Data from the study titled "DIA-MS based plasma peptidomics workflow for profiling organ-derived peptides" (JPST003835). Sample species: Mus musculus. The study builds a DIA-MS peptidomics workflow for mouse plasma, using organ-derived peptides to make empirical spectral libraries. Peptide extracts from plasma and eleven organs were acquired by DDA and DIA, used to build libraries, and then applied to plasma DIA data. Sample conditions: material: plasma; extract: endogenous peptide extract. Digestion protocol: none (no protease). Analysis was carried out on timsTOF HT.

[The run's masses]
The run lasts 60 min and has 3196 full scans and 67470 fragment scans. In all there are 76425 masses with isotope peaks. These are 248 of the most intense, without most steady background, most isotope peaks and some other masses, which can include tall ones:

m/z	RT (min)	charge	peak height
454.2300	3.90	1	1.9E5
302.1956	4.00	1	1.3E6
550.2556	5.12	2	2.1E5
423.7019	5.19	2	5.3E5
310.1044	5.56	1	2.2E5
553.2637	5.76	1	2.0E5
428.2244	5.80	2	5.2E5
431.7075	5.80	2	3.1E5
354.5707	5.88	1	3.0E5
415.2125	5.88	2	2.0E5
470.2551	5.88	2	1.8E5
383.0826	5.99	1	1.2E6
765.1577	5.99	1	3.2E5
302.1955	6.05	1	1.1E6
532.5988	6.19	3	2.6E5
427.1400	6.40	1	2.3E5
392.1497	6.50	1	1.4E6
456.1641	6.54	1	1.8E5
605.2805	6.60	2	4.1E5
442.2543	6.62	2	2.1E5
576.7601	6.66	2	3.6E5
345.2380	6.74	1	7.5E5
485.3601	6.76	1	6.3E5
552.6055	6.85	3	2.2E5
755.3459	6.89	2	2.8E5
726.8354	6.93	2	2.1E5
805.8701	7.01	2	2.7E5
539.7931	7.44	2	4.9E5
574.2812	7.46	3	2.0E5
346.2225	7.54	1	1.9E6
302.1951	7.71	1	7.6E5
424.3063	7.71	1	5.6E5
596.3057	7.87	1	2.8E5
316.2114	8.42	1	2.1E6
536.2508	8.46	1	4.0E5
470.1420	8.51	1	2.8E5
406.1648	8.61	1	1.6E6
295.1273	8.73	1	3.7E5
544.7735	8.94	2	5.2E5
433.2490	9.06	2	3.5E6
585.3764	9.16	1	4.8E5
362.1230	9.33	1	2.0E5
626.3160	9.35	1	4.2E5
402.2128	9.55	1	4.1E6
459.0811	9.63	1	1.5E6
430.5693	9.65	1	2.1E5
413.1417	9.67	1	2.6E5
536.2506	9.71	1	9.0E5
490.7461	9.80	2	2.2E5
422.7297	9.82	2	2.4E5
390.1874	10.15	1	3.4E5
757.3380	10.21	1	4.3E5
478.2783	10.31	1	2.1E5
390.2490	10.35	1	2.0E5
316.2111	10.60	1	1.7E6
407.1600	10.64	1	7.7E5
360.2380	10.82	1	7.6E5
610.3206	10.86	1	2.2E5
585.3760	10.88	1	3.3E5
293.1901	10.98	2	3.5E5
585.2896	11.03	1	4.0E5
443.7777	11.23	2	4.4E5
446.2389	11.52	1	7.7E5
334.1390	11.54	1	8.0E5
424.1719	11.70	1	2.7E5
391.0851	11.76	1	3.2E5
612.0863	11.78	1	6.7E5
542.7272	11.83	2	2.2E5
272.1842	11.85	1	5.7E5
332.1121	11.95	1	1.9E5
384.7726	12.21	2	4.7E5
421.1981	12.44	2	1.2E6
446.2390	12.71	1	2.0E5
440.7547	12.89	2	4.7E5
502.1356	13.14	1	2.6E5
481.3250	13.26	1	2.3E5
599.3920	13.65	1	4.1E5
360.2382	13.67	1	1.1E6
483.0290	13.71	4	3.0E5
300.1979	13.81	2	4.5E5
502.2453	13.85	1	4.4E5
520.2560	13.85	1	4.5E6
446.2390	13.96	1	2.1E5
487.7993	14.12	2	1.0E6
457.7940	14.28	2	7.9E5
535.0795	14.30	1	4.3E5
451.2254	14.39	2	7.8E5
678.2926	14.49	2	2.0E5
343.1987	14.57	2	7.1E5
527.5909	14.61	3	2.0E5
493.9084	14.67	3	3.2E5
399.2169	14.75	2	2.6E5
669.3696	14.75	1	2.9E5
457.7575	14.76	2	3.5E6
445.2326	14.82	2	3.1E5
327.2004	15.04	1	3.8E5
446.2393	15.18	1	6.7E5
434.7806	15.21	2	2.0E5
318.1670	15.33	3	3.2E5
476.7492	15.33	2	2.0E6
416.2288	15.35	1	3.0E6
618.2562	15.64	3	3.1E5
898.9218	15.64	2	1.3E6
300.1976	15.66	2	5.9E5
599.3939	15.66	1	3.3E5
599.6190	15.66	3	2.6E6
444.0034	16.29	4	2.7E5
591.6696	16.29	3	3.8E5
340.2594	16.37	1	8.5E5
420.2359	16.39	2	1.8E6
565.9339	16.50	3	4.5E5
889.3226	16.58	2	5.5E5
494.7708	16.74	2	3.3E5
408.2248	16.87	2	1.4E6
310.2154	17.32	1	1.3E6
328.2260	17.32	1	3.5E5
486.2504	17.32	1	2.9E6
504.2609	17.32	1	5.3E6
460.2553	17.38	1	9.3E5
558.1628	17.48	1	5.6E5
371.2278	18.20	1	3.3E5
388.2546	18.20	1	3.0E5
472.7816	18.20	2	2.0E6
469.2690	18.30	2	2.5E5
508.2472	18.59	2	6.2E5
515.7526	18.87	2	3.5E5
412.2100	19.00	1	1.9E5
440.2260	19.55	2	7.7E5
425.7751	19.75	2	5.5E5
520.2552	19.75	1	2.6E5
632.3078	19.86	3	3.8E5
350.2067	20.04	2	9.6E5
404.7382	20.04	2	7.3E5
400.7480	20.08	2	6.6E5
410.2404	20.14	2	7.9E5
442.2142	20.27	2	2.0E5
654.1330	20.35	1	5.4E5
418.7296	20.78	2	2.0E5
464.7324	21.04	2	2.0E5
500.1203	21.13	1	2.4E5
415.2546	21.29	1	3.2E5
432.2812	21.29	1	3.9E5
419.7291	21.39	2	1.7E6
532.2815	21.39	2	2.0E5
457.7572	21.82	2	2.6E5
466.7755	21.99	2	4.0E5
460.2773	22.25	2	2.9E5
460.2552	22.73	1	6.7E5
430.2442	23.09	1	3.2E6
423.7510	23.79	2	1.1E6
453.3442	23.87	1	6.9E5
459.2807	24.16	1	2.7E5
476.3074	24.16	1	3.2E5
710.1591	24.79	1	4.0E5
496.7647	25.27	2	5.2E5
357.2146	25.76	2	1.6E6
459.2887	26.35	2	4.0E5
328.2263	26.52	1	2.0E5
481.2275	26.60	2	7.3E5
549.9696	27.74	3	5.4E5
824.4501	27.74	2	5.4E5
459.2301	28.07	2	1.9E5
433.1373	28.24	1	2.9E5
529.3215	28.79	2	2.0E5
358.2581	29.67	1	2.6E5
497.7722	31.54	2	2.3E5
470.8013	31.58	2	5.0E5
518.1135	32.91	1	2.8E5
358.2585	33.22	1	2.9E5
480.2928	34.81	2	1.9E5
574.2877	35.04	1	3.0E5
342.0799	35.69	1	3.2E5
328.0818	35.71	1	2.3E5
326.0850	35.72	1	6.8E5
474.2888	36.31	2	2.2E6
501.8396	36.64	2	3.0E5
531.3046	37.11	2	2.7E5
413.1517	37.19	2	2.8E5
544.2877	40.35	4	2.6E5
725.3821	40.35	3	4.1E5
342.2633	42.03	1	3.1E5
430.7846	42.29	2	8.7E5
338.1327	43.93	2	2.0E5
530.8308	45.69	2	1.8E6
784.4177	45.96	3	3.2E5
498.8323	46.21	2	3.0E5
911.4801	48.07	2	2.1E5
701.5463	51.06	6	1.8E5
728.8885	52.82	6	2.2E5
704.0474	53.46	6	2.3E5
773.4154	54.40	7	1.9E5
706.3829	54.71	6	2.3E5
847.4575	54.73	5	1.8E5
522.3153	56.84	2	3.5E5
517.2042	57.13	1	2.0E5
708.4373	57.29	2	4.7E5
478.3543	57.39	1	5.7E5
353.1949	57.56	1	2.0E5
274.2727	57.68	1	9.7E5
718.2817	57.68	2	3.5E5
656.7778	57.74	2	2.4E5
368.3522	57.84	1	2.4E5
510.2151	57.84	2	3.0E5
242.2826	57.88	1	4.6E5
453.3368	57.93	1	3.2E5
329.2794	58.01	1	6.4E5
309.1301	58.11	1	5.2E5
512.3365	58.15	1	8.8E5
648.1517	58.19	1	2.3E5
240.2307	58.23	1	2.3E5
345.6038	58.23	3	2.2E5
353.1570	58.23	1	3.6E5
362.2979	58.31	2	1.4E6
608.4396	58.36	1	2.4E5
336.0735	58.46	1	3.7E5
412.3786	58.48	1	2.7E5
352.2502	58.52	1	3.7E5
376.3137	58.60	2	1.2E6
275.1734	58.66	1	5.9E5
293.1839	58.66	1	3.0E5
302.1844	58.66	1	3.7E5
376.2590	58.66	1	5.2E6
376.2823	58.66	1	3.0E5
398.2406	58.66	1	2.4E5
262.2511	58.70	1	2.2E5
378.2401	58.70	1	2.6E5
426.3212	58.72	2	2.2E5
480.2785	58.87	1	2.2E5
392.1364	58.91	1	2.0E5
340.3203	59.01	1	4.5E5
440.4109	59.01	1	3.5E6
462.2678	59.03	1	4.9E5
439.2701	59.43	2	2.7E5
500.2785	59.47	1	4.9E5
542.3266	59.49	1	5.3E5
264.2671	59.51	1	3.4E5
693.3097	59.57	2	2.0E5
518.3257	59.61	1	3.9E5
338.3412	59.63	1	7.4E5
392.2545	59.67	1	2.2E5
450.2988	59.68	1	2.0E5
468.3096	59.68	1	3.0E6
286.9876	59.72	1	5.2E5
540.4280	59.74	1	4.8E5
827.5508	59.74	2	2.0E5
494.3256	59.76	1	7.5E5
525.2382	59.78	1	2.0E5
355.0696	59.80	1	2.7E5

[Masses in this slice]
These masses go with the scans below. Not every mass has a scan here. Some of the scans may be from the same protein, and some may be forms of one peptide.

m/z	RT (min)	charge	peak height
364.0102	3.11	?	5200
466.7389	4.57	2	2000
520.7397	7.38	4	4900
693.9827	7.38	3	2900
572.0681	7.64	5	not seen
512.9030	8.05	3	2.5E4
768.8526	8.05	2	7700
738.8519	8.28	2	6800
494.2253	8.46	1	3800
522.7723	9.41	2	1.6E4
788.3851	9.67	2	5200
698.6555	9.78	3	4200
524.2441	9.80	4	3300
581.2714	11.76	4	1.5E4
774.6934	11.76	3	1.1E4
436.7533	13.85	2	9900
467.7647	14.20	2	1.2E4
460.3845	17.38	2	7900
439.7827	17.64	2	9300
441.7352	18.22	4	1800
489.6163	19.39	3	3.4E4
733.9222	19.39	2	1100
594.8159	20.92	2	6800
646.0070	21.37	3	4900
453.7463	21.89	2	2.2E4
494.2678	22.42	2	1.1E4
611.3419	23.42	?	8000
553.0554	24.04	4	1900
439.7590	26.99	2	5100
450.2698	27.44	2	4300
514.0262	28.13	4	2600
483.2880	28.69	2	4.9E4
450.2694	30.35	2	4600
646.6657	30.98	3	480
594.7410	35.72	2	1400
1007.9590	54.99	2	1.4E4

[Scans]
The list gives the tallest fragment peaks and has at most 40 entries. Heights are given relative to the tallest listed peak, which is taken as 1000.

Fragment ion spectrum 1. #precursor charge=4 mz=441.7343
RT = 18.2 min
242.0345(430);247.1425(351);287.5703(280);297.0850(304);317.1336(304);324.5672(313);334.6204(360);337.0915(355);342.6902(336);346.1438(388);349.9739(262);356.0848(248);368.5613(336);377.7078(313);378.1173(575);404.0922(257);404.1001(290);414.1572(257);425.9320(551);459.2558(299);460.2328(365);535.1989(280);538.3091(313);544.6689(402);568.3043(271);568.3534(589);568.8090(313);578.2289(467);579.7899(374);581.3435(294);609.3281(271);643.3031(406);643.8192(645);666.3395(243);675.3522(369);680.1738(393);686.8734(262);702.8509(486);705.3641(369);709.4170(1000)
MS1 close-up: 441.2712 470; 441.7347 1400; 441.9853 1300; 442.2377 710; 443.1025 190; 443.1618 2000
Marked peaks:
- 709.4170: y6
- 459.2558: y8++ +AH
- 702.8509: y12++
- 247.1425: b2 +VF
- 579.7899: y10-NH3++
- 643.8192: y11-NH3++
Possible sequences:
* VFITQEEAHGVLHRQ [low]

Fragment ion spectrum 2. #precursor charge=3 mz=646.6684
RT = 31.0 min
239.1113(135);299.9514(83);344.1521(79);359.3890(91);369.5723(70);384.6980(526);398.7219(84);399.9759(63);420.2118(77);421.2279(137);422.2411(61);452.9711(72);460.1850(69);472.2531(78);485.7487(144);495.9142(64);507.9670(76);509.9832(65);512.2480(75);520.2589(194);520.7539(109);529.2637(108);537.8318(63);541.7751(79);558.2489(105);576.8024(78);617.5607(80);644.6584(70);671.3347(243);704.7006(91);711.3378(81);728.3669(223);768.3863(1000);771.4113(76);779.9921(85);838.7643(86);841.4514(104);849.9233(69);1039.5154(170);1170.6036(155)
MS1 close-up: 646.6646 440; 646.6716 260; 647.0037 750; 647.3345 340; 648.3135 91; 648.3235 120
Marked peaks:
- 344.1521: y3 +THS
- 558.2489: y5 +VD
- 671.3347: y6 +L
- 768.3863: y7 +P
- 384.6980: y7++
- 728.3669: b6
- 841.4514: b7 +L
- 421.2279: b7++
- 485.7487: b8++ +E
- 529.2637: b9++ +S
- 1170.6036: b10 +L
- 711.3378: b6-NH3
- 1039.5154: b9-H2O
- 520.2589: b9-H2O++
- 520.7539: b9-NH3++
- 576.8024: b10-H2O++
- 239.1113: internal-TH
Possible sequences:
* NLRETNLESLPLVDTHS [high]

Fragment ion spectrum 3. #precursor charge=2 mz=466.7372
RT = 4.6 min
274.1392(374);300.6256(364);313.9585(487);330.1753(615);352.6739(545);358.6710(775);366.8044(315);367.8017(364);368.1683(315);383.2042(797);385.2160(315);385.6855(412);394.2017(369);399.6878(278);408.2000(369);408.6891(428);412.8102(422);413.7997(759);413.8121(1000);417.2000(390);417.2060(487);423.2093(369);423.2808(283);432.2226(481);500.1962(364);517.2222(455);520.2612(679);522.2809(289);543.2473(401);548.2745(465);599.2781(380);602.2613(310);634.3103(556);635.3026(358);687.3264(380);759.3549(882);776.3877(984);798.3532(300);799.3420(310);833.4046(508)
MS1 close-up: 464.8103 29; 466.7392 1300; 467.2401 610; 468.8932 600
Marked peaks:
- 383.2042: y3 +HQV
- 520.2612: y4 +H
- 634.3103: y5 +N
- 776.3877: y7 +AA
- 833.4046: y8 +G
- 417.2060: y8++
- 687.3264: b7
- 408.2000: b8++ +Q
- 759.3549: y7-NH3
- 408.6891: y8-NH3++
- 798.3532: b8-NH3
- 399.6878: b8-NH3++
Possible sequences:
* VGAANHHQV [high]

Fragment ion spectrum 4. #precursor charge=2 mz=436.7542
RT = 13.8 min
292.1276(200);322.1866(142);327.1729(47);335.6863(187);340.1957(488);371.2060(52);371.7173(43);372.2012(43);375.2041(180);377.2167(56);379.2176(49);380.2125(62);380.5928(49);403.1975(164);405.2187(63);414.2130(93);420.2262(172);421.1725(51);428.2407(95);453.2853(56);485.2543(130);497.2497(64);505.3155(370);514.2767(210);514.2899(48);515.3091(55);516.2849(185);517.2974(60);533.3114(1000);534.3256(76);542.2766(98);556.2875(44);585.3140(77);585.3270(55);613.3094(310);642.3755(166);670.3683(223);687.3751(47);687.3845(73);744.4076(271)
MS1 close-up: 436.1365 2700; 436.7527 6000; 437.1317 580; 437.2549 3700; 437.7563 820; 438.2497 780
Marked peaks:
- 340.1957: y3 +HAL
- 453.2853: y4 +I
- 687.3845: y6 +AY
- 744.4076: y7 +G
- 420.2262: b4
- 533.3114: b5 +I
- 670.3683: b6 +H
- 335.6863: b6++
- 371.2060: b7++ +A
- 322.1866: y3-H2O
- 403.1975: b4-NH3
- 516.2849: b5-NH3
- 327.1729: b6-NH3++
- 505.3155: a5
- 642.3755: a6
- 428.2407: precursor-NH3++
- 292.1276: internal-GAY
- 414.2130: internal-YIH
- 485.2543: internal-AYIH
Possible sequences:
* KGAYIHAL [high]

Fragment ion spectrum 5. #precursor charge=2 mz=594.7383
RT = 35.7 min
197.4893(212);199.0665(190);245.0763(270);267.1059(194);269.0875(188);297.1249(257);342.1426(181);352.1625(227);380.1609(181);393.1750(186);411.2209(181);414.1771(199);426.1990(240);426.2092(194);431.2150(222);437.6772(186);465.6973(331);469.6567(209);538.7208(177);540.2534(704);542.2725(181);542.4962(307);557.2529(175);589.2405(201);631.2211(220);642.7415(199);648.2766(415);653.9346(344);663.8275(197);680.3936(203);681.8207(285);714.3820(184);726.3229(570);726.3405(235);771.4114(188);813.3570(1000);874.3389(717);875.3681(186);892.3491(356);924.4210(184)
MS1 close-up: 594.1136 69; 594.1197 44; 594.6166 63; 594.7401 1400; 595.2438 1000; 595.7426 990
Marked peaks:
- 297.1249: y2 +MF
- 540.2534: y4 +KD
- 726.3229: y5 +W
- 813.3570: y6 +S
- 245.0763: b2 +ED
- 892.3491: b7
- 631.2211: b5-H2O
- 380.1609: b6-H2O++
- 874.3389: b7-H2O
- 437.6772: b7-H2O++
Possible sequences:
* EDMSWKDMF [high]

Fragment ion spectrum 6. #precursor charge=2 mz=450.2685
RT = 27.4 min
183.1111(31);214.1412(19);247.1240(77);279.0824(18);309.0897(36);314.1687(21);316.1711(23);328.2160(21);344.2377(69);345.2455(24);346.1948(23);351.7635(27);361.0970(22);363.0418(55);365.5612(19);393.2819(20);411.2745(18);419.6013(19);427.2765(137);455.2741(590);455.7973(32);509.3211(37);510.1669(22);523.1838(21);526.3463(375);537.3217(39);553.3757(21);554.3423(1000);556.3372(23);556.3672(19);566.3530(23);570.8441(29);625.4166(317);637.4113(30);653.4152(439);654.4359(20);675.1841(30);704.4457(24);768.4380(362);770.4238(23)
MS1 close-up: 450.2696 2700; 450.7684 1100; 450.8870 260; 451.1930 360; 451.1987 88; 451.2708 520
Marked peaks:
- 247.1240: y2 +DL
- 346.1948: y3 +V
- 455.2741: b4
- 554.3423: b5 +V
- 653.4152: b6 +V
- 768.4380: b7 +D
- 537.3217: b5-NH3
- 427.2765: a4
- 526.3463: a5
- 625.4166: a6
Possible sequences:
* RGIQVVDL [high]

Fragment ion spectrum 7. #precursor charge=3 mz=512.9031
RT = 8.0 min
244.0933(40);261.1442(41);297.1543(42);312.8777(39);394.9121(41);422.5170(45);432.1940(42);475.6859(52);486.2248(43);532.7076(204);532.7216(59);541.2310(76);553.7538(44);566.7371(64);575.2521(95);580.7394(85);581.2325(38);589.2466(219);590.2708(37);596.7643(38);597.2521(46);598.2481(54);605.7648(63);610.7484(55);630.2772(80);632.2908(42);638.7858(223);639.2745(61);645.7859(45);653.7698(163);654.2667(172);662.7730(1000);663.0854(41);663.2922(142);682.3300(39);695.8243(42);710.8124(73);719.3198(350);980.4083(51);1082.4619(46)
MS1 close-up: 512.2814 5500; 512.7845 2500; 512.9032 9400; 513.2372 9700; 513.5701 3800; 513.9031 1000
Marked peaks:
- 261.1442: y2 +LE
- 980.4083: y8
- 541.2310: y9++ +T
- 662.7730: y11++ +NE
- 719.3198: y12++ +I
- 638.7858: b11++
- 532.7216: y9-NH3++
- 653.7698: y11-H2O++
- 654.2667: y11-NH3++
- 710.8124: y12-NH3++
- 630.2772: b11-NH3++
- 244.0933: internal-NE
Possible sequences:
* VINETSQHHDDLE [fairly high]

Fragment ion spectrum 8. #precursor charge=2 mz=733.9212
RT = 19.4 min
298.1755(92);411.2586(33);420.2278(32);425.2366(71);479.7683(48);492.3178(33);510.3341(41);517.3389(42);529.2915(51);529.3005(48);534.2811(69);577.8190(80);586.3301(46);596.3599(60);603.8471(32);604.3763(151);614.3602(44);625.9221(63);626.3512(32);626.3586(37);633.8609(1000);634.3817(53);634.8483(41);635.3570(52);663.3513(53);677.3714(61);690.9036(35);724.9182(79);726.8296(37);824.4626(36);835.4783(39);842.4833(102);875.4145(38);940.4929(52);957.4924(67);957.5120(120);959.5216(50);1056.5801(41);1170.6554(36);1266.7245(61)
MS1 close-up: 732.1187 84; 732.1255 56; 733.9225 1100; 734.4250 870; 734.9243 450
Marked peaks:
- 517.3389: y4
- 604.3763: y5 +S
- 842.4833: y7 +TH
- 957.5120: y8 +D
- 1056.5801: y9 +V
- 1266.7245: y11 +PL
- 633.8609: y11++
- 298.1755: b3 +SLP
- 411.2586: b4 +L
- 510.3341: b5 +V
- 824.4626: y7-H2O
- 940.4929: y8-NH3
- 492.3178: b5-H2O
- 724.9182: precursor-H2O++
- 425.2366: internal-PLVD
Possible sequences:
* SLPLVDTHSKRTL [high]

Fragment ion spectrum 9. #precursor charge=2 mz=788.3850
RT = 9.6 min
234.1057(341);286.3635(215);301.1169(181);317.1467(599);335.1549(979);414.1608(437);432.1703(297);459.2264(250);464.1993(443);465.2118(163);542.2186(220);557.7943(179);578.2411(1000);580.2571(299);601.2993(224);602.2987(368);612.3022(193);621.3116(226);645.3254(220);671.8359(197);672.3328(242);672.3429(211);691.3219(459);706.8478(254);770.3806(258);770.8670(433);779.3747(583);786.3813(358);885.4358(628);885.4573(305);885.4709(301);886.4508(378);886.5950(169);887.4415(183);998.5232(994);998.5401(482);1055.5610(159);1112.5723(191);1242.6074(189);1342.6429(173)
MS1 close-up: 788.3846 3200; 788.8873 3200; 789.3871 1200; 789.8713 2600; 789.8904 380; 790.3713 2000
Marked peaks:
- 234.1057: y2 +SQ
- 335.1549: y3 +T
- 464.1993: y4 +E
- 578.2411: y5 +N
- 691.3219: y6 +I
- 601.2993: b5
- 786.3813: b7 +GQ
- 885.4358: b8 +V
- 998.5232: b9 +I
- 1112.5723: b10 +N
- 621.3116: b11++ +E
- 1342.6429: b12 +T
- 671.8359: b12++
- 317.1467: y3-H2O
- 612.3022: b11-H2O++
- 706.8478: b13-NH3++
- 779.3747: precursor-H2O++
- 432.1703: internal-NETS
- 672.3328: b12++ M+1
- 672.3429: b12++ M+1
Possible sequences:
* VETRDGQVINETSQ [high]

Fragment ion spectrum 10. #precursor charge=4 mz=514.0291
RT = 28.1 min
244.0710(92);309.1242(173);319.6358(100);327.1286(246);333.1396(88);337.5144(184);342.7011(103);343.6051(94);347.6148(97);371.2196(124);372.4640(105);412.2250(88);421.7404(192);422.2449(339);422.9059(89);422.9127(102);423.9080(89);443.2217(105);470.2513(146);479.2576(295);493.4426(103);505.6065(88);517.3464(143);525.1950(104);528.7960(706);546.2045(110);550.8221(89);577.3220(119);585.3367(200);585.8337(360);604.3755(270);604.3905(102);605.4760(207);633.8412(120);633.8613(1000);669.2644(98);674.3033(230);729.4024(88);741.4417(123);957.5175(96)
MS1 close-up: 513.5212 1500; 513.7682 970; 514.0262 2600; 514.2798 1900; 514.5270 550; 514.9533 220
Relative to scan 8, this peptide measures about 586.26 Da heavier. The peaks in common include that scan's y4, y5, y8 and y11++.
Marked peaks:
- 517.3464: y4
- 604.3755: y5 +S
- 741.4417: y6 +H
- 371.2196: y6++
- 421.7404: y7++ +T
- 957.5175: y8 +D
- 479.2576: y8++
- 528.7960: y9++ +V
- 585.3367: y10++ +L
- 633.8613: y11++ +P
- 422.9127: y11+++
- 674.3033: b6
- 470.2513: y8-H2O++
- 327.1286: b3-H2O
Possible sequences:
* ETNLESLPLVDTHSKRTL [high]

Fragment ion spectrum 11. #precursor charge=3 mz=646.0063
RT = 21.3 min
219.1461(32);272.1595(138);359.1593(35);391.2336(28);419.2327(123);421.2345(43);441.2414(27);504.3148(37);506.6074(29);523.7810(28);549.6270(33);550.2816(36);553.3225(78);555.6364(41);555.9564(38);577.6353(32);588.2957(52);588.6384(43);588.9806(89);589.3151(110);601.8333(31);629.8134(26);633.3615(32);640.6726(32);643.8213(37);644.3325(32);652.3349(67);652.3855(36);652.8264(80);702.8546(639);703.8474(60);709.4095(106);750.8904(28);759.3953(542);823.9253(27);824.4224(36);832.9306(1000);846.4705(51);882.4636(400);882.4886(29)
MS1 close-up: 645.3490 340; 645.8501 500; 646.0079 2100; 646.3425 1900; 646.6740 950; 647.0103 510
Marked peaks:
- 553.3225: y4
- 652.3855: y5 +V
- 709.4095: y6 +G
- 846.4705: y7 +H
- 523.7810: y9++ +EA
- 588.2957: y10++ +E
- 652.3349: y11++ +Q
- 702.8546: y12++ +T
- 759.3953: y13++ +I
- 832.9306: y14++ +F
- 882.4636: y15++ +V
- 272.1595: b3 +TAV
- 419.2327: b4 +F
- 633.3615: b6 +IT
- 643.8213: y11-NH3++
- 750.8904: y13-NH3++
- 823.9253: y14-H2O++
- 824.4224: y14-NH3++
- 391.2336: a4
- 359.1593: internal-TQE
Possible sequences:
* TAVFITQEEAHGVLHRQ [high]

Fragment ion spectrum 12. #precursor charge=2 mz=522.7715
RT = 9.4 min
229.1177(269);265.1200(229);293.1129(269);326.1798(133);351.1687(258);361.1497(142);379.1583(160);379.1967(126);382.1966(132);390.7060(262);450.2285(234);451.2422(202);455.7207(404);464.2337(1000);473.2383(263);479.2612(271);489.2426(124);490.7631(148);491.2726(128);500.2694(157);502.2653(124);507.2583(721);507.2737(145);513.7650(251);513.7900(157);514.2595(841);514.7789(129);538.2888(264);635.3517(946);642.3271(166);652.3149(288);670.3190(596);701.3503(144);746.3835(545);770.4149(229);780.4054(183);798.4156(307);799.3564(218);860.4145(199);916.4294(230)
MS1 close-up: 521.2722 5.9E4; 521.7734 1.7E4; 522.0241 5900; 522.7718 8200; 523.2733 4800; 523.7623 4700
Marked peaks:
- 538.2888: y4
- 701.3503: y5 +Y
- 507.2583: b5
- 635.3517: b6 +K
- 798.4156: b7 +Y
- 464.2337: b8++ +E
- 229.1177: y2-H2O
- 326.1798: b4-H2O
- 489.2426: b5-H2O
- 780.4054: b7-H2O
- 390.7060: b7-H2O++
- 455.7207: b8-NH3++
- 479.2612: a5
- 513.7650: precursor-H2O++
- 514.2595: precursor-NH3++
- 265.1200: internal-YE-CO
- 293.1129: internal-YE
- 379.1967: internal-SYK
Possible sequences:
* KGASYKYEV [high]

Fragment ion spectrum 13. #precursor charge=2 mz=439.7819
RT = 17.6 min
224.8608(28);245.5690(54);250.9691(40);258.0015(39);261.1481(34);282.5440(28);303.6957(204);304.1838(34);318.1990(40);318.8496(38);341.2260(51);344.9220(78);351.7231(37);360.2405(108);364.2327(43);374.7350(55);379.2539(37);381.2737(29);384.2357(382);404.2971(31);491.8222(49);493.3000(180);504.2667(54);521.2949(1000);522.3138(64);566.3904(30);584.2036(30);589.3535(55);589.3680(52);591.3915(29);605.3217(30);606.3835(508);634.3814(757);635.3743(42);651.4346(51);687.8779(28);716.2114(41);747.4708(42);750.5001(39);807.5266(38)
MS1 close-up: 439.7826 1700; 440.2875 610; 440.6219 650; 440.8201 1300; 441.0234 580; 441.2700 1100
Marked peaks:
- 651.4346: y5
- 750.5001: y6 +V
- 807.5266: y7 +G
- 384.2357: b4
- 521.2949: b5 +H
- 261.1481: b5++
- 634.3814: b6 +I
- 747.4708: b7 +I
- 504.2667: b5-NH3
- 493.3000: a5
- 606.3835: a6
- 364.2327: internal-HII
Possible sequences:
* AGVRHIIL [fairly high]
* NIRHIIL [very low]
More than one sequence is compatible with the scan.

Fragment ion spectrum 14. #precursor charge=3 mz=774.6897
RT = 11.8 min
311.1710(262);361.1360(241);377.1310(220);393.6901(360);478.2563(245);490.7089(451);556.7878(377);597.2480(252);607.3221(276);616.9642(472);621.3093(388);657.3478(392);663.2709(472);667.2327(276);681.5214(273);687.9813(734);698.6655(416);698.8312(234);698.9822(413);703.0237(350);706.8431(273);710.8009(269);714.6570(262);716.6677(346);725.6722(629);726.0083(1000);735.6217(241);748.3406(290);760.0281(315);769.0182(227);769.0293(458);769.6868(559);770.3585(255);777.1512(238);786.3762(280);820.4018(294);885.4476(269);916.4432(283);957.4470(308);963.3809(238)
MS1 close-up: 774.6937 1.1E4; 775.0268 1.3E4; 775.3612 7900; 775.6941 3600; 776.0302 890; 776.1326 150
Relative to scan 9, the neutral mass is about 746.29 Da heavier. Recurring here: scan 9's b7, b8 and b11++.
Marked peaks:
- 490.7089: y8++
- 786.3762: b7
- 393.6901: b7++
- 885.4476: b8 +V
- 556.7878: b10++ +IN
- 621.3093: b11++ +E
- 916.4432: b16++
- 963.3809: y8-NH3
- 597.2480: y10-NH3++
- 710.8009: y12-NH3++
- 706.8431: b13-NH3++
- 769.0182: precursor-NH3+++
Possible sequences:
* VETRDGQVINETSQHHDDLE [fairly high]

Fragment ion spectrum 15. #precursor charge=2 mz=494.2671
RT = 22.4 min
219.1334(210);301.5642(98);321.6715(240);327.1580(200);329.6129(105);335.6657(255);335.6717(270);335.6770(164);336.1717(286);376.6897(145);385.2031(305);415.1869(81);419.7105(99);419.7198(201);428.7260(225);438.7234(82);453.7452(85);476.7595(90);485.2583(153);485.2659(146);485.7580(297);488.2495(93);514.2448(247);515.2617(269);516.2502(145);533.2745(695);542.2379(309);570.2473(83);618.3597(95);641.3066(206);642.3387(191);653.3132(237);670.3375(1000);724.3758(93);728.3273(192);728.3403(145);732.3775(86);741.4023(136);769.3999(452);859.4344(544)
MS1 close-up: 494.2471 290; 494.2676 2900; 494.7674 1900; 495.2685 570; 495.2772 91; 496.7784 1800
Marked peaks:
- 219.1334: y2 +SL
- 859.4344: y8
- 533.2745: b5
- 670.3375: b6 +H
- 335.6717: b6++
- 769.3999: b7 +V
- 385.2031: b7++
- 428.7260: b8++ +S
- 515.2617: b5-H2O
- 516.2502: b5-NH3
- 653.3132: b6-NH3
- 327.1580: b6-NH3++
- 376.6897: b7-NH3++
- 419.7105: b8-H2O++
- 642.3387: a6
- 741.4023: a7
- 485.2583: precursor-H2O++
- 485.7580: precursor-NH3++
Possible sequences:
* KGAEFHVSL [fairly high]

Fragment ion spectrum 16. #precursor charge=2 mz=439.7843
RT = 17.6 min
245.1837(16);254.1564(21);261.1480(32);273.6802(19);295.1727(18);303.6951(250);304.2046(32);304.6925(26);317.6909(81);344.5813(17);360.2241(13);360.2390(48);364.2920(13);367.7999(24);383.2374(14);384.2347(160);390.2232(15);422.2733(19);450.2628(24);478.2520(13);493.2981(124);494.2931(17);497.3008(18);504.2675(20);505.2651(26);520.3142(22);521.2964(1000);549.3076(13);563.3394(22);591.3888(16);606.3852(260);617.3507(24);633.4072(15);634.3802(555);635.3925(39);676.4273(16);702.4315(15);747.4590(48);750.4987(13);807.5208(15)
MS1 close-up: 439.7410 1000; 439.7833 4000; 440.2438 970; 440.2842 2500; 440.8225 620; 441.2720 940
Same precursor as scan 13 and at about the same time. Recurring here: scan 13's b4, b5, b5++, b6, b7, y6 and y7.
Marked peaks:
- 245.1837: y2 +IL
- 750.4987: y6
- 807.5208: y7 +G
- 384.2347: b4
- 521.2964: b5 +H
- 261.1480: b5++
- 634.3802: b6 +I
- 317.6909: b6++
- 747.4590: b7 +I
- 504.2675: b5-NH3
- 617.3507: b6-NH3
- 493.2981: a5
- 606.3852: a6
Possible sequences:
* AGVRHIIL [medium]
* NIRHIIL [very low]
More than one sequence is compatible with the scan.

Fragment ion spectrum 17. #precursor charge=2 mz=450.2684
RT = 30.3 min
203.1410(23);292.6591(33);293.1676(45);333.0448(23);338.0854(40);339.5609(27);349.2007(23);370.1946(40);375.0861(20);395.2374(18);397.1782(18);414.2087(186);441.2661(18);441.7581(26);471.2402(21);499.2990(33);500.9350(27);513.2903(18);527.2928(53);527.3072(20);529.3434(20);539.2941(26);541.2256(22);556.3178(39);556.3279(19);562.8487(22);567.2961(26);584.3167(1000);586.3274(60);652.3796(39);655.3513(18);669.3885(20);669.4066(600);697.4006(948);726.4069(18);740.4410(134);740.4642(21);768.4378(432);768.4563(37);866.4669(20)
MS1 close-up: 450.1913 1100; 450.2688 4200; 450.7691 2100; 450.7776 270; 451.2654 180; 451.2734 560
Marked peaks:
- 203.1410: y2 +AL
- 414.2087: b4
- 527.2928: b5 +L
- 584.3167: b6 +G
- 292.6591: b6++
- 697.4006: b7 +L
- 349.2007: b7++
- 768.4378: b8 +A
- 397.1782: b4-NH3
- 567.2961: b6-NH3
- 499.2990: a5
- 556.3178: a6
- 669.4066: a7
- 740.4410: a8
- 441.2661: precursor-H2O++
- 441.7581: precursor-NH3++
Possible sequences:
* RGAELGLAL [fairly high]

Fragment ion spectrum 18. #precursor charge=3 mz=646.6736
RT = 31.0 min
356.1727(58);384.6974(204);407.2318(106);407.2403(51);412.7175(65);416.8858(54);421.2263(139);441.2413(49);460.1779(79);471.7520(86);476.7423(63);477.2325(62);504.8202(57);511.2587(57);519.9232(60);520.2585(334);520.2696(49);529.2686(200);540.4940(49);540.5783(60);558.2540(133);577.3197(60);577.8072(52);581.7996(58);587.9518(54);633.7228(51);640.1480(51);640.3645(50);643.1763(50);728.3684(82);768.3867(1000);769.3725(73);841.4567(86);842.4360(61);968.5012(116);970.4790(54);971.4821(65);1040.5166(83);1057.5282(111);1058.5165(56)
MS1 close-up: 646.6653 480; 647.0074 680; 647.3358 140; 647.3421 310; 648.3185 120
The same precursor as scan 2 and at about the same time. The peaks in common include that scan's b6, b7, b7++, b9++, y5, y7 and y7++.
Marked peaks:
- 558.2540: y5
- 768.3867: y7 +PL
- 384.6974: y7++
- 441.2413: y8++ +L
- 968.5012: y9 +S
- 728.3684: b6
- 841.4567: b7 +L
- 421.2263: b7++
- 970.4790: b8 +E
- 1057.5282: b9 +S
- 529.2686: b9++
- 769.3725: y14-NH3++
- 356.1727: b6-NH3++
- 412.7175: b7-NH3++
- 476.7423: b8-H2O++
- 477.2325: b8-NH3++
- 1040.5166: b9-NH3
- 520.2585: b9-H2O++
- 971.4821: b8 M+1
Possible sequences:
* NLRETNLESLPLVDTHS [fairly high]

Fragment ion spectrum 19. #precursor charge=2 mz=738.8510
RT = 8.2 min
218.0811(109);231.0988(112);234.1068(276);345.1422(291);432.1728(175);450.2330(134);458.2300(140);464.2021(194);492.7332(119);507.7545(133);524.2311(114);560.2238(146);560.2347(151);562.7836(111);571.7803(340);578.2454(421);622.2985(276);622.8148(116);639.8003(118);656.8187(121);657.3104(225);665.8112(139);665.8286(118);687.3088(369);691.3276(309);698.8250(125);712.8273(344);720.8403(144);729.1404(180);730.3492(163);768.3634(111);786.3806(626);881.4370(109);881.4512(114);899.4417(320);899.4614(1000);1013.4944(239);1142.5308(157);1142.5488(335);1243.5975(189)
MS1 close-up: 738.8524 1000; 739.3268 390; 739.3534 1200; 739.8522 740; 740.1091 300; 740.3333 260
Relative to scan 9, the neutral mass is about 99.07 Da lighter. Recurring here: scan 9's y2, y4, y5 and y6. Moved by the same mass, divided by the ion's charge: scan 9's b7 to 687.3088 (b6 here), b8 to 786.3806 (b7 here), b9 to 899.4614 (b8 here), b10 to 1013.4944 (b9 here), b11++ to 571.7803 (b10++ here).
Marked peaks:
- 234.1068: y2 +SQ
- 464.2021: y4 +ET
- 578.2454: y5 +N
- 691.3276: y6 +I
- 231.0988: b2 +ET
- 687.3088: b6
- 786.3806: b7 +V
- 899.4614: b8 +I
- 450.2330: b8++
- 1013.4944: b9 +N
- 1142.5488: b10 +E
- 571.7803: b10++
- 1243.5975: b11 +T
- 622.2985: b11++
- 665.8112: b12++ +S
- 560.2347: y5-H2O
- 768.3634: b7-H2O
- 881.4512: b8-H2O
- 656.8187: b12-H2O++
- 657.3104: b12-NH3++
- 730.3492: precursor-NH3++
- 345.1422: internal-NET
- 432.1728: internal-NETS
- 458.2300: internal-INET
Possible sequences:
* ETRDGQVINETSQ [high]

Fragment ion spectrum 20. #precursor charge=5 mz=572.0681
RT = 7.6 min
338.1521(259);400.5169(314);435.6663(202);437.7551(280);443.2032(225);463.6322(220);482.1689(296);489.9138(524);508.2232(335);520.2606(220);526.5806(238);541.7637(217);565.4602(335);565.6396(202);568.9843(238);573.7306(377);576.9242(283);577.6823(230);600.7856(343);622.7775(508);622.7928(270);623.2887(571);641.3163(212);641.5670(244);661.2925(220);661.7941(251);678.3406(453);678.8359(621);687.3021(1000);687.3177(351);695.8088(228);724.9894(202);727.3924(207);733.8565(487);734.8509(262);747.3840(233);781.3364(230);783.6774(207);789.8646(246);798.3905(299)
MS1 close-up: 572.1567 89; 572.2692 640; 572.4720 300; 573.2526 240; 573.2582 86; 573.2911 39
Marked peaks:
- 678.3406: y12++
- 622.7775: b10++
- 687.3021: b11++ +E
- 541.7637: y9-H2O++
- 641.3163: y11-NH3++
- 733.8565: y13-NH3++
Possible sequences:
* REQEERDAETEQGPTHGHGWLHEK [low]

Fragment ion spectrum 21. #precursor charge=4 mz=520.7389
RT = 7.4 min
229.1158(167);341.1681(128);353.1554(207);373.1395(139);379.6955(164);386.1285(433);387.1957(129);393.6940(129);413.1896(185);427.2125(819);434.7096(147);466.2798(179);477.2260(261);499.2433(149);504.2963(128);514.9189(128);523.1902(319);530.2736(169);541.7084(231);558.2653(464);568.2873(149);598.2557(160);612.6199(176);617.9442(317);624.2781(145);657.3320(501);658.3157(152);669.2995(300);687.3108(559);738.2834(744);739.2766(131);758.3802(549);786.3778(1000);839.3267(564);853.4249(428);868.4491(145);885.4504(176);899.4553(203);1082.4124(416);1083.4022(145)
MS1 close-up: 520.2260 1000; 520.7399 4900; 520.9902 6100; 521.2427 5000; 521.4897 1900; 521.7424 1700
Relative to scan 14, this peptide measures about 242.12 Da lighter. Recurring here: scan 14's b7, b7++ and b8.
Marked peaks:
- 386.1285: y3 +HDD
- 523.1902: y4 +H
- 738.2834: y6 +SQ
- 839.3267: y7 +T
- 1082.4124: y9 +NE
- 541.7084: y9++
- 598.2557: y10++ +I
- 617.9442: y16+++
- 229.1158: b2 +VE
- 658.3157: b6
- 786.3778: b7 +Q
- 393.6940: b7++
- 885.4504: b8 +V
- 434.7096: b8-NH3++
- 758.3802: a7
- 353.1554: internal-SQH
- 387.1957: internal-ETR
Possible sequences:
* VETRDGQVINETSQHHDD [high]

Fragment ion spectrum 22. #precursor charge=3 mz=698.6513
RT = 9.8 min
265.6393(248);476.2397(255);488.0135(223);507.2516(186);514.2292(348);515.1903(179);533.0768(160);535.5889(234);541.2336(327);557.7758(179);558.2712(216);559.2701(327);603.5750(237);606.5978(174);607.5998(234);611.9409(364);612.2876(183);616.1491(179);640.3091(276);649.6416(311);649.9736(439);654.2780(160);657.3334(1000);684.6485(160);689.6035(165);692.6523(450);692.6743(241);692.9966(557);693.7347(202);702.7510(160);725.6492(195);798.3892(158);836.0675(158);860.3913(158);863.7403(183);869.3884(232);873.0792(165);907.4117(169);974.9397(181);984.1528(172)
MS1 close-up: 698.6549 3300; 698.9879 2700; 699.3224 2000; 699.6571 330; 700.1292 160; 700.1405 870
Against scan 14, the neutral mass is about 228.12 Da lighter. Moved by the same mass, divided by the ion's charge: scan 14's b7 to 558.2712 (b5 here), b8 to 657.3334 (b6 here), b11++ to 507.2516 (b9++ here).
Marked peaks:
- 541.2336: y9++
- 558.2712: b5
- 657.3334: b6 +V
- 507.2516: b9++ +INE
- 557.7758: b10++ +T
- 640.3091: b6-NH3
- 692.6523: precursor-H2O+++
Possible sequences:
* TRDGQVINETSQHHDDLE [low]

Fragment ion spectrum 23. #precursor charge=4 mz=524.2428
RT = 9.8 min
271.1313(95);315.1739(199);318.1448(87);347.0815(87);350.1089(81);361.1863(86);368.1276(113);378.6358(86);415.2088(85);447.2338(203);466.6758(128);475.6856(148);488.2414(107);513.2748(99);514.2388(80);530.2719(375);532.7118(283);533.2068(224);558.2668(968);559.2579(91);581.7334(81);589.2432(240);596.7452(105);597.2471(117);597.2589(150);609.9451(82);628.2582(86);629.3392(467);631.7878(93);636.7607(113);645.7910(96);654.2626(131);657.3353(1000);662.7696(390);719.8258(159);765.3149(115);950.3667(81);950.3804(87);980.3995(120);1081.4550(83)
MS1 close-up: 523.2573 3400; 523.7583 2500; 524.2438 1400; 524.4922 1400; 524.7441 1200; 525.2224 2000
Marked peaks:
- 628.2582: y5
- 765.3149: y6 +H
- 980.3995: y8 +SQ
- 1081.4550: y9 +T
- 662.7696: y11++ +NE
- 558.2668: b5
- 657.3353: b6 +V
- 532.7118: y9-NH3++
- 596.7452: y10-H2O++
- 597.2471: y10-NH3++
- 654.2626: y11-NH3++
- 530.2719: a5
- 629.3392: a6
Possible sequences:
* TRDGQVINETSQHHDDLE [fairly high]

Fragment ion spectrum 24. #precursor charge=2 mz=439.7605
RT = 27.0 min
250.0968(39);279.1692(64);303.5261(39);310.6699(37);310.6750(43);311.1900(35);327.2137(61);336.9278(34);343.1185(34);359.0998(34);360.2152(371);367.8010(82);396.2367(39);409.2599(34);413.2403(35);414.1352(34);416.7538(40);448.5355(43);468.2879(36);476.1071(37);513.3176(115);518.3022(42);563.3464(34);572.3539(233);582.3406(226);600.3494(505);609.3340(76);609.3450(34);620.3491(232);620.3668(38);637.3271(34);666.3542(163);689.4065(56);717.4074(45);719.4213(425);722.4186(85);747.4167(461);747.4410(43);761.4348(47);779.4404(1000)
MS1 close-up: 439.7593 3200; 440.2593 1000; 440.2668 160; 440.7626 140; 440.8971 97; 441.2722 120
Marked peaks:
- 279.1692: y2 +FL
- 609.3340: y5 +RSS
- 722.4186: y6 +I
- 779.4404: y7 +G
- 513.3176: b5
- 600.3494: b6 +S
- 747.4167: b7 +F
- 761.4348: y7-H2O
- 409.2599: b4-NH3
- 582.3406: b6-H2O
- 572.3539: a6
- 719.4213: a7
- 327.2137: internal-GIR
Possible sequences:
* VGIRSSFL [high]

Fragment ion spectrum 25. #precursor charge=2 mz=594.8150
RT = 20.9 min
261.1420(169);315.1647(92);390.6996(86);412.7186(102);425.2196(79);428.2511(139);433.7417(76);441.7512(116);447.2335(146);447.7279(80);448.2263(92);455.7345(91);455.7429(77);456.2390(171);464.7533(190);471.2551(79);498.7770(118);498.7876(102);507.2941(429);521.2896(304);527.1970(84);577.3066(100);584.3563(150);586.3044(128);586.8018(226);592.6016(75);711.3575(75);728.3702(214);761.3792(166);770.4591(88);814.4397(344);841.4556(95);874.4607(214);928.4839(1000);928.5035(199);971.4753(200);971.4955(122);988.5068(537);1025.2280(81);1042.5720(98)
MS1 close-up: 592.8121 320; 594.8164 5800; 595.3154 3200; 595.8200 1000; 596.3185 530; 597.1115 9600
Marked peaks:
- 261.1420: y2 +LE
- 761.3792: y6
- 874.4607: y7 +L
- 988.5068: y8 +N
- 315.1647: b3 +SLN
- 428.2511: b4 +L
- 584.3563: b5 +R
- 814.4397: b7 +ET
- 928.4839: b8 +N
- 464.7533: b8++
- 521.2896: b9++ +L
- 971.4753: y8-NH3
- 455.7429: b8-H2O++
- 456.2390: b8-NH3++
- 586.3044: precursor-NH3++
Possible sequences:
* SLNLRETNLE [high]

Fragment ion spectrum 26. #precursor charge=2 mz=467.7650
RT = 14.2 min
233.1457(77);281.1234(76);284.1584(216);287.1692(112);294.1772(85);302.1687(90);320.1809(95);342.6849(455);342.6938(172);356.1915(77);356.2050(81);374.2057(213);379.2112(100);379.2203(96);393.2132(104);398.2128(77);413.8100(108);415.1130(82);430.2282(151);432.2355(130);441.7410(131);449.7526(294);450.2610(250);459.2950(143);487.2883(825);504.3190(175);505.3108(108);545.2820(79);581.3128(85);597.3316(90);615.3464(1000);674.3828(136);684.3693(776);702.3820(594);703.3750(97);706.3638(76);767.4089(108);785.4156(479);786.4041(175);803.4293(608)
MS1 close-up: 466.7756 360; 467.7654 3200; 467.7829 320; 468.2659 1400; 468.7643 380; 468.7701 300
Marked peaks:
- 233.1457: y2 +TI
- 320.1809: y3 +S
- 287.1692: b3 +KGT
- 374.2057: b4 +S
- 487.2883: b5 +L
- 615.3464: b6 +Q
- 702.3820: b7 +S
- 803.4293: b8 +T
- 302.1687: y3-H2O
- 430.2282: y4-H2O
- 356.1915: b4-H2O
- 597.3316: b6-H2O
- 684.3693: b7-H2O
- 342.6849: b7-H2O++
- 785.4156: b8-H2O
- 786.4041: b8-NH3
- 393.2132: b8-H2O++
- 459.2950: a5
- 674.3828: a7
Possible sequences:
* KGTSLQSTI [high]

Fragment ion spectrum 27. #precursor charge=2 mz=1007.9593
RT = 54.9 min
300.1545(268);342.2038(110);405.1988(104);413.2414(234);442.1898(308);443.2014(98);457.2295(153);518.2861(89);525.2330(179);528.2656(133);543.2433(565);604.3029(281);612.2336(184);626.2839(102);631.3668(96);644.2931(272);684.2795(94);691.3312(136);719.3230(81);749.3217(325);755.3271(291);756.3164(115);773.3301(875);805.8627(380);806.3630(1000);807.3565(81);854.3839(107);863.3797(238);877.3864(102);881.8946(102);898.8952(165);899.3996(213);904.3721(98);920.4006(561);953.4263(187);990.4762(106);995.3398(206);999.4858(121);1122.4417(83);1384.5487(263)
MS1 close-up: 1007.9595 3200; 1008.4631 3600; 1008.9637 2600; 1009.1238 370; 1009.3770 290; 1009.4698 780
Marked peaks:
- 405.1988: y4
- 518.2861: y5 +L
- 631.3668: y6 +L
- 442.1898: b4
- 543.2433: b5 +T
- 644.2931: b6 +T
- 773.3301: b7 +E
- 920.4006: b8 +F
- 1122.4417: b10 +SD
- 1384.5487: b12 +FD
- 990.4762: y9-H2O
- 525.2330: b5-H2O
- 626.2839: b6-H2O
- 755.3271: b7-H2O
- 756.3164: b7-NH3
- 300.1545: internal-LDA
- 342.2038: internal-DLL
- 413.2414: internal-LLDA
- 457.2295: internal-DLLD
Possible sequences:
* PNTETTEFSDFDLLDALS [high]

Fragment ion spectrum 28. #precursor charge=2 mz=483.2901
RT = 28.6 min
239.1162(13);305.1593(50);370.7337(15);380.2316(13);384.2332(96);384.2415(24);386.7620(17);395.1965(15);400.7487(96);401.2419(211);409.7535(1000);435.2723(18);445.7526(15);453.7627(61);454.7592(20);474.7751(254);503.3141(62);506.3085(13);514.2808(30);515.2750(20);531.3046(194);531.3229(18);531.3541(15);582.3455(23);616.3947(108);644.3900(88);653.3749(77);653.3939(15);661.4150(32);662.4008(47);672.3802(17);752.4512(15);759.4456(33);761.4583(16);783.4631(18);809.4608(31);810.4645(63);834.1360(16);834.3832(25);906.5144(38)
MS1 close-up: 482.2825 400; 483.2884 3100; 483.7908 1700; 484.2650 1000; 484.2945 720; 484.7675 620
Marked peaks:
- 435.2723: y3 +IRF
- 582.3455: y4 +F
- 653.3749: y5 +A
- 752.4512: y6 +V
- 809.4608: y7 +G
- 384.2332: b4
- 531.3046: b5 +F
- 644.3900: b6 +I
- 400.7487: b7++ +R
- 305.1593: y2-NH3
- 514.2808: b5-NH3
- 783.4631: b7-NH3
- 616.3947: a6
- 474.7751: precursor-NH3++
Possible sequences:
* RGVAFIRF [medium]
* RLNFLRF [very low]
More than one sequence is compatible with the scan.

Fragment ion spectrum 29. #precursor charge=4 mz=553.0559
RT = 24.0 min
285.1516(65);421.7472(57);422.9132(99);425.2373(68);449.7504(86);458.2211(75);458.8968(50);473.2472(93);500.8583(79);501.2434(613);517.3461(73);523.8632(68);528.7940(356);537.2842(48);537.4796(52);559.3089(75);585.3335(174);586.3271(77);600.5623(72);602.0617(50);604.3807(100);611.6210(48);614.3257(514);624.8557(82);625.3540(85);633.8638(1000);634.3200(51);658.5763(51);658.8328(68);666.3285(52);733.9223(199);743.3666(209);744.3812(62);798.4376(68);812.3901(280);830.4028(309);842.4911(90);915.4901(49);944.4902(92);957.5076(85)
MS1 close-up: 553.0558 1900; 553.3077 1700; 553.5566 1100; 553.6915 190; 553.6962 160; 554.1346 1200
Compared with scan 10, this peptide measures about 156.11 Da heavier. Shared peaks include scan 10's y4, y5, y7++, y8, y9++, y10++, y11++ and y11+++. Moved by the same mass: that scan's b6 to 830.4028 (b7 here).
Marked peaks:
- 517.3461: y4
- 604.3807: y5 +S
- 842.4911: y7 +TH
- 421.7472: y7++
- 957.5076: y8 +D
- 528.7940: y9++ +V
- 585.3335: y10++ +L
- 633.8638: y11++ +P
- 422.9132: y11+++
- 733.9223: y13++ +SL
- 798.4376: y14++ +E
- 501.2434: b4
- 614.3257: b5 +L
- 743.3666: b6 +E
- 830.4028: b7 +S
- 624.8557: y11-H2O++
- 625.3540: y11-NH3++
- 812.3901: b7-H2O
- 473.2472: a4
- 425.2373: internal-PLVD
Possible sequences:
* RETNLESLPLVDTHSKRTL [high]

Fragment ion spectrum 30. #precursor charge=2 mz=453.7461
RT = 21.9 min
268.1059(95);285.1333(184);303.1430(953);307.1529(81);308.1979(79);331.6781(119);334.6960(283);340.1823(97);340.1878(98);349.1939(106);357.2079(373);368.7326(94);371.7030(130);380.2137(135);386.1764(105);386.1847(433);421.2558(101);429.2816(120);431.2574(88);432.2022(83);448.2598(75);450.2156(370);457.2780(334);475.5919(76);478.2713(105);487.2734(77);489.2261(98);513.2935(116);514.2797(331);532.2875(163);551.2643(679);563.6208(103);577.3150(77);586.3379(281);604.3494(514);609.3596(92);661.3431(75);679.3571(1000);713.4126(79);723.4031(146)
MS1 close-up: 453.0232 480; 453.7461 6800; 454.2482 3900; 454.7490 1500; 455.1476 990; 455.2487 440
Marked peaks:
- 303.1430: y2 +HF
- 450.2156: y3 +F
- 551.2643: y4 +T
- 679.3571: y5 +K
- 340.1823: y5++
- 457.2780: b5
- 604.3494: b6 +F
- 285.1333: y2-H2O
- 432.2022: y3-H2O
- 661.3431: y5-H2O
- 586.3379: b6-H2O
- 723.4031: b7-H2O
- 429.2816: a5
- 386.1847: internal-TFH
- 514.2797: internal-KTFH
Possible sequences:
* GGIKTFHF [high]

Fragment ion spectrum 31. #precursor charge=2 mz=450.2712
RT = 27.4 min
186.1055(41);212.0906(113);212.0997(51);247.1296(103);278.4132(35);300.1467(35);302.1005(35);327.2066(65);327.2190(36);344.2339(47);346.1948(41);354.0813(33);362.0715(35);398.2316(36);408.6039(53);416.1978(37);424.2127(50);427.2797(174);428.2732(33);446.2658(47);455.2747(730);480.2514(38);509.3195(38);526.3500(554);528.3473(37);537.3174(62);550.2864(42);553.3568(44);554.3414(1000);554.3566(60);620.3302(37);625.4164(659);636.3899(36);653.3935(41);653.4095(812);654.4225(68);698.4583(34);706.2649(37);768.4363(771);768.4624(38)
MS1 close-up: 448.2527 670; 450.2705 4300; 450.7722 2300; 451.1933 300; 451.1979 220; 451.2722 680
The same precursor as scan 6 and at about the same time. The peaks in common include scan 6's b4, b5, b6, b7, y2 and y3.
Marked peaks:
- 247.1296: y2 +DL
- 346.1948: y3 +V
- 327.2190: b3 +RGI
- 455.2747: b4 +Q
- 554.3414: b5 +V
- 653.4095: b6 +V
- 327.2066: b6++
- 768.4363: b7 +D
- 537.3174: b5-NH3
- 636.3899: b6-NH3
- 427.2797: a4
- 526.3500: a5
- 625.4164: a6
Possible sequences:
* RGIQVVDL [high]

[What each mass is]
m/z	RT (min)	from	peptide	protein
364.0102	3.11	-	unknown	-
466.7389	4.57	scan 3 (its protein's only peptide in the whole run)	VGAANHHQV	Tspan31 (rests on one peptide)
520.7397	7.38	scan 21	VETRDGQVINETSQHHDD	Vim
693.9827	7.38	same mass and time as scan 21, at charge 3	VETRDGQVINETSQHHDD	Vim
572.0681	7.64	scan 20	REQEERDAETEQGPTHGHGWLHEK (uncertain)	Kng1, if the peptide is right
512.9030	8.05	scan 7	VINETSQHHDDLE	Vim
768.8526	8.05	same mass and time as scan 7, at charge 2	VINETSQHHDDLE	Vim
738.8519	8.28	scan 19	ETRDGQVINETSQ	Vim
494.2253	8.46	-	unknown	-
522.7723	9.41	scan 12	KGASYKYEV	Babam1
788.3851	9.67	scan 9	VETRDGQVINETSQ	Vim
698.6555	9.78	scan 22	TRDGQVINETSQHHDDLE (uncertain)	Vim, if the peptide is right
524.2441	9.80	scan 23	TRDGQVINETSQHHDDLE	Vim
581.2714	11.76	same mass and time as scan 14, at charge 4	VETRDGQVINETSQHHDDLE	Vim
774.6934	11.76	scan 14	VETRDGQVINETSQHHDDLE	Vim
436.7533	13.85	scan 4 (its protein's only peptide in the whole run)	KGAYIHAL	Frg1 (rests on one peptide)
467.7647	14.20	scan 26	KGTSLQSTI	Lonp2
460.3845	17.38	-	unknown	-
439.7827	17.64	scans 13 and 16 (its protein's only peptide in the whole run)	AGVRHIIL	Nubp2 (rests on one peptide)
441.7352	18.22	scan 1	VFITQEEAHGVLHRQ (uncertain)	F7, if the peptide is right
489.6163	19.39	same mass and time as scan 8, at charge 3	SLPLVDTHSKRTL	Vim
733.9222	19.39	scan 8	SLPLVDTHSKRTL	Vim
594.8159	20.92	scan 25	SLNLRETNLE	Vim
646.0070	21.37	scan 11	TAVFITQEEAHGVLHRQ	F7
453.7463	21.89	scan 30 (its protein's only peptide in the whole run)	GGIKTFHF	Fyb2 (rests on one peptide)
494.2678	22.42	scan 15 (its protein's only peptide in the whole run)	KGAEFHVSL	Utp6 (rests on one peptide)
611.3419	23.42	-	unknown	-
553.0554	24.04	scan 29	RETNLESLPLVDTHSKRTL	Vim
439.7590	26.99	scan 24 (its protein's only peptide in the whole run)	VGIRSSFL	Nol6 (rests on one peptide)
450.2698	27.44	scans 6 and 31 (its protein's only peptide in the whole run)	RGIQVVDL	Dtx2 (rests on one peptide)
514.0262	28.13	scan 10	ETNLESLPLVDTHSKRTL	Vim
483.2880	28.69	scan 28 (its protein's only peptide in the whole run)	RGVAFIRF (uncertain)	Elavl1, if the peptide is right (rests on one peptide)
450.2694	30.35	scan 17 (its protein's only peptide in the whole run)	RGAELGLAL	Aldh16a1 (rests on one peptide)
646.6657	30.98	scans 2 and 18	NLRETNLESLPLVDTHS	Vim
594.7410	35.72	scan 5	EDMSWKDMF	Babam1
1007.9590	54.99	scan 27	PNTETTEFSDFDLLDALS	Kng1

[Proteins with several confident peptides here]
- Scans 2, 7, 8, 9, 10, 14, 18, 19, 21, 23, 25 and 29: 11 peptides of Vimentin (Vim, P20152). These scans cover residues 420-442 and 447-466 of its 466 residues. Scan 22 may belong here too.
- Scans 5 and 12: 2 peptides of BRISC and BRCA1-A complex member 1 (Babam1, Q3UI43). These scans cover residues 261-269 and 278-286 of its 333 residues.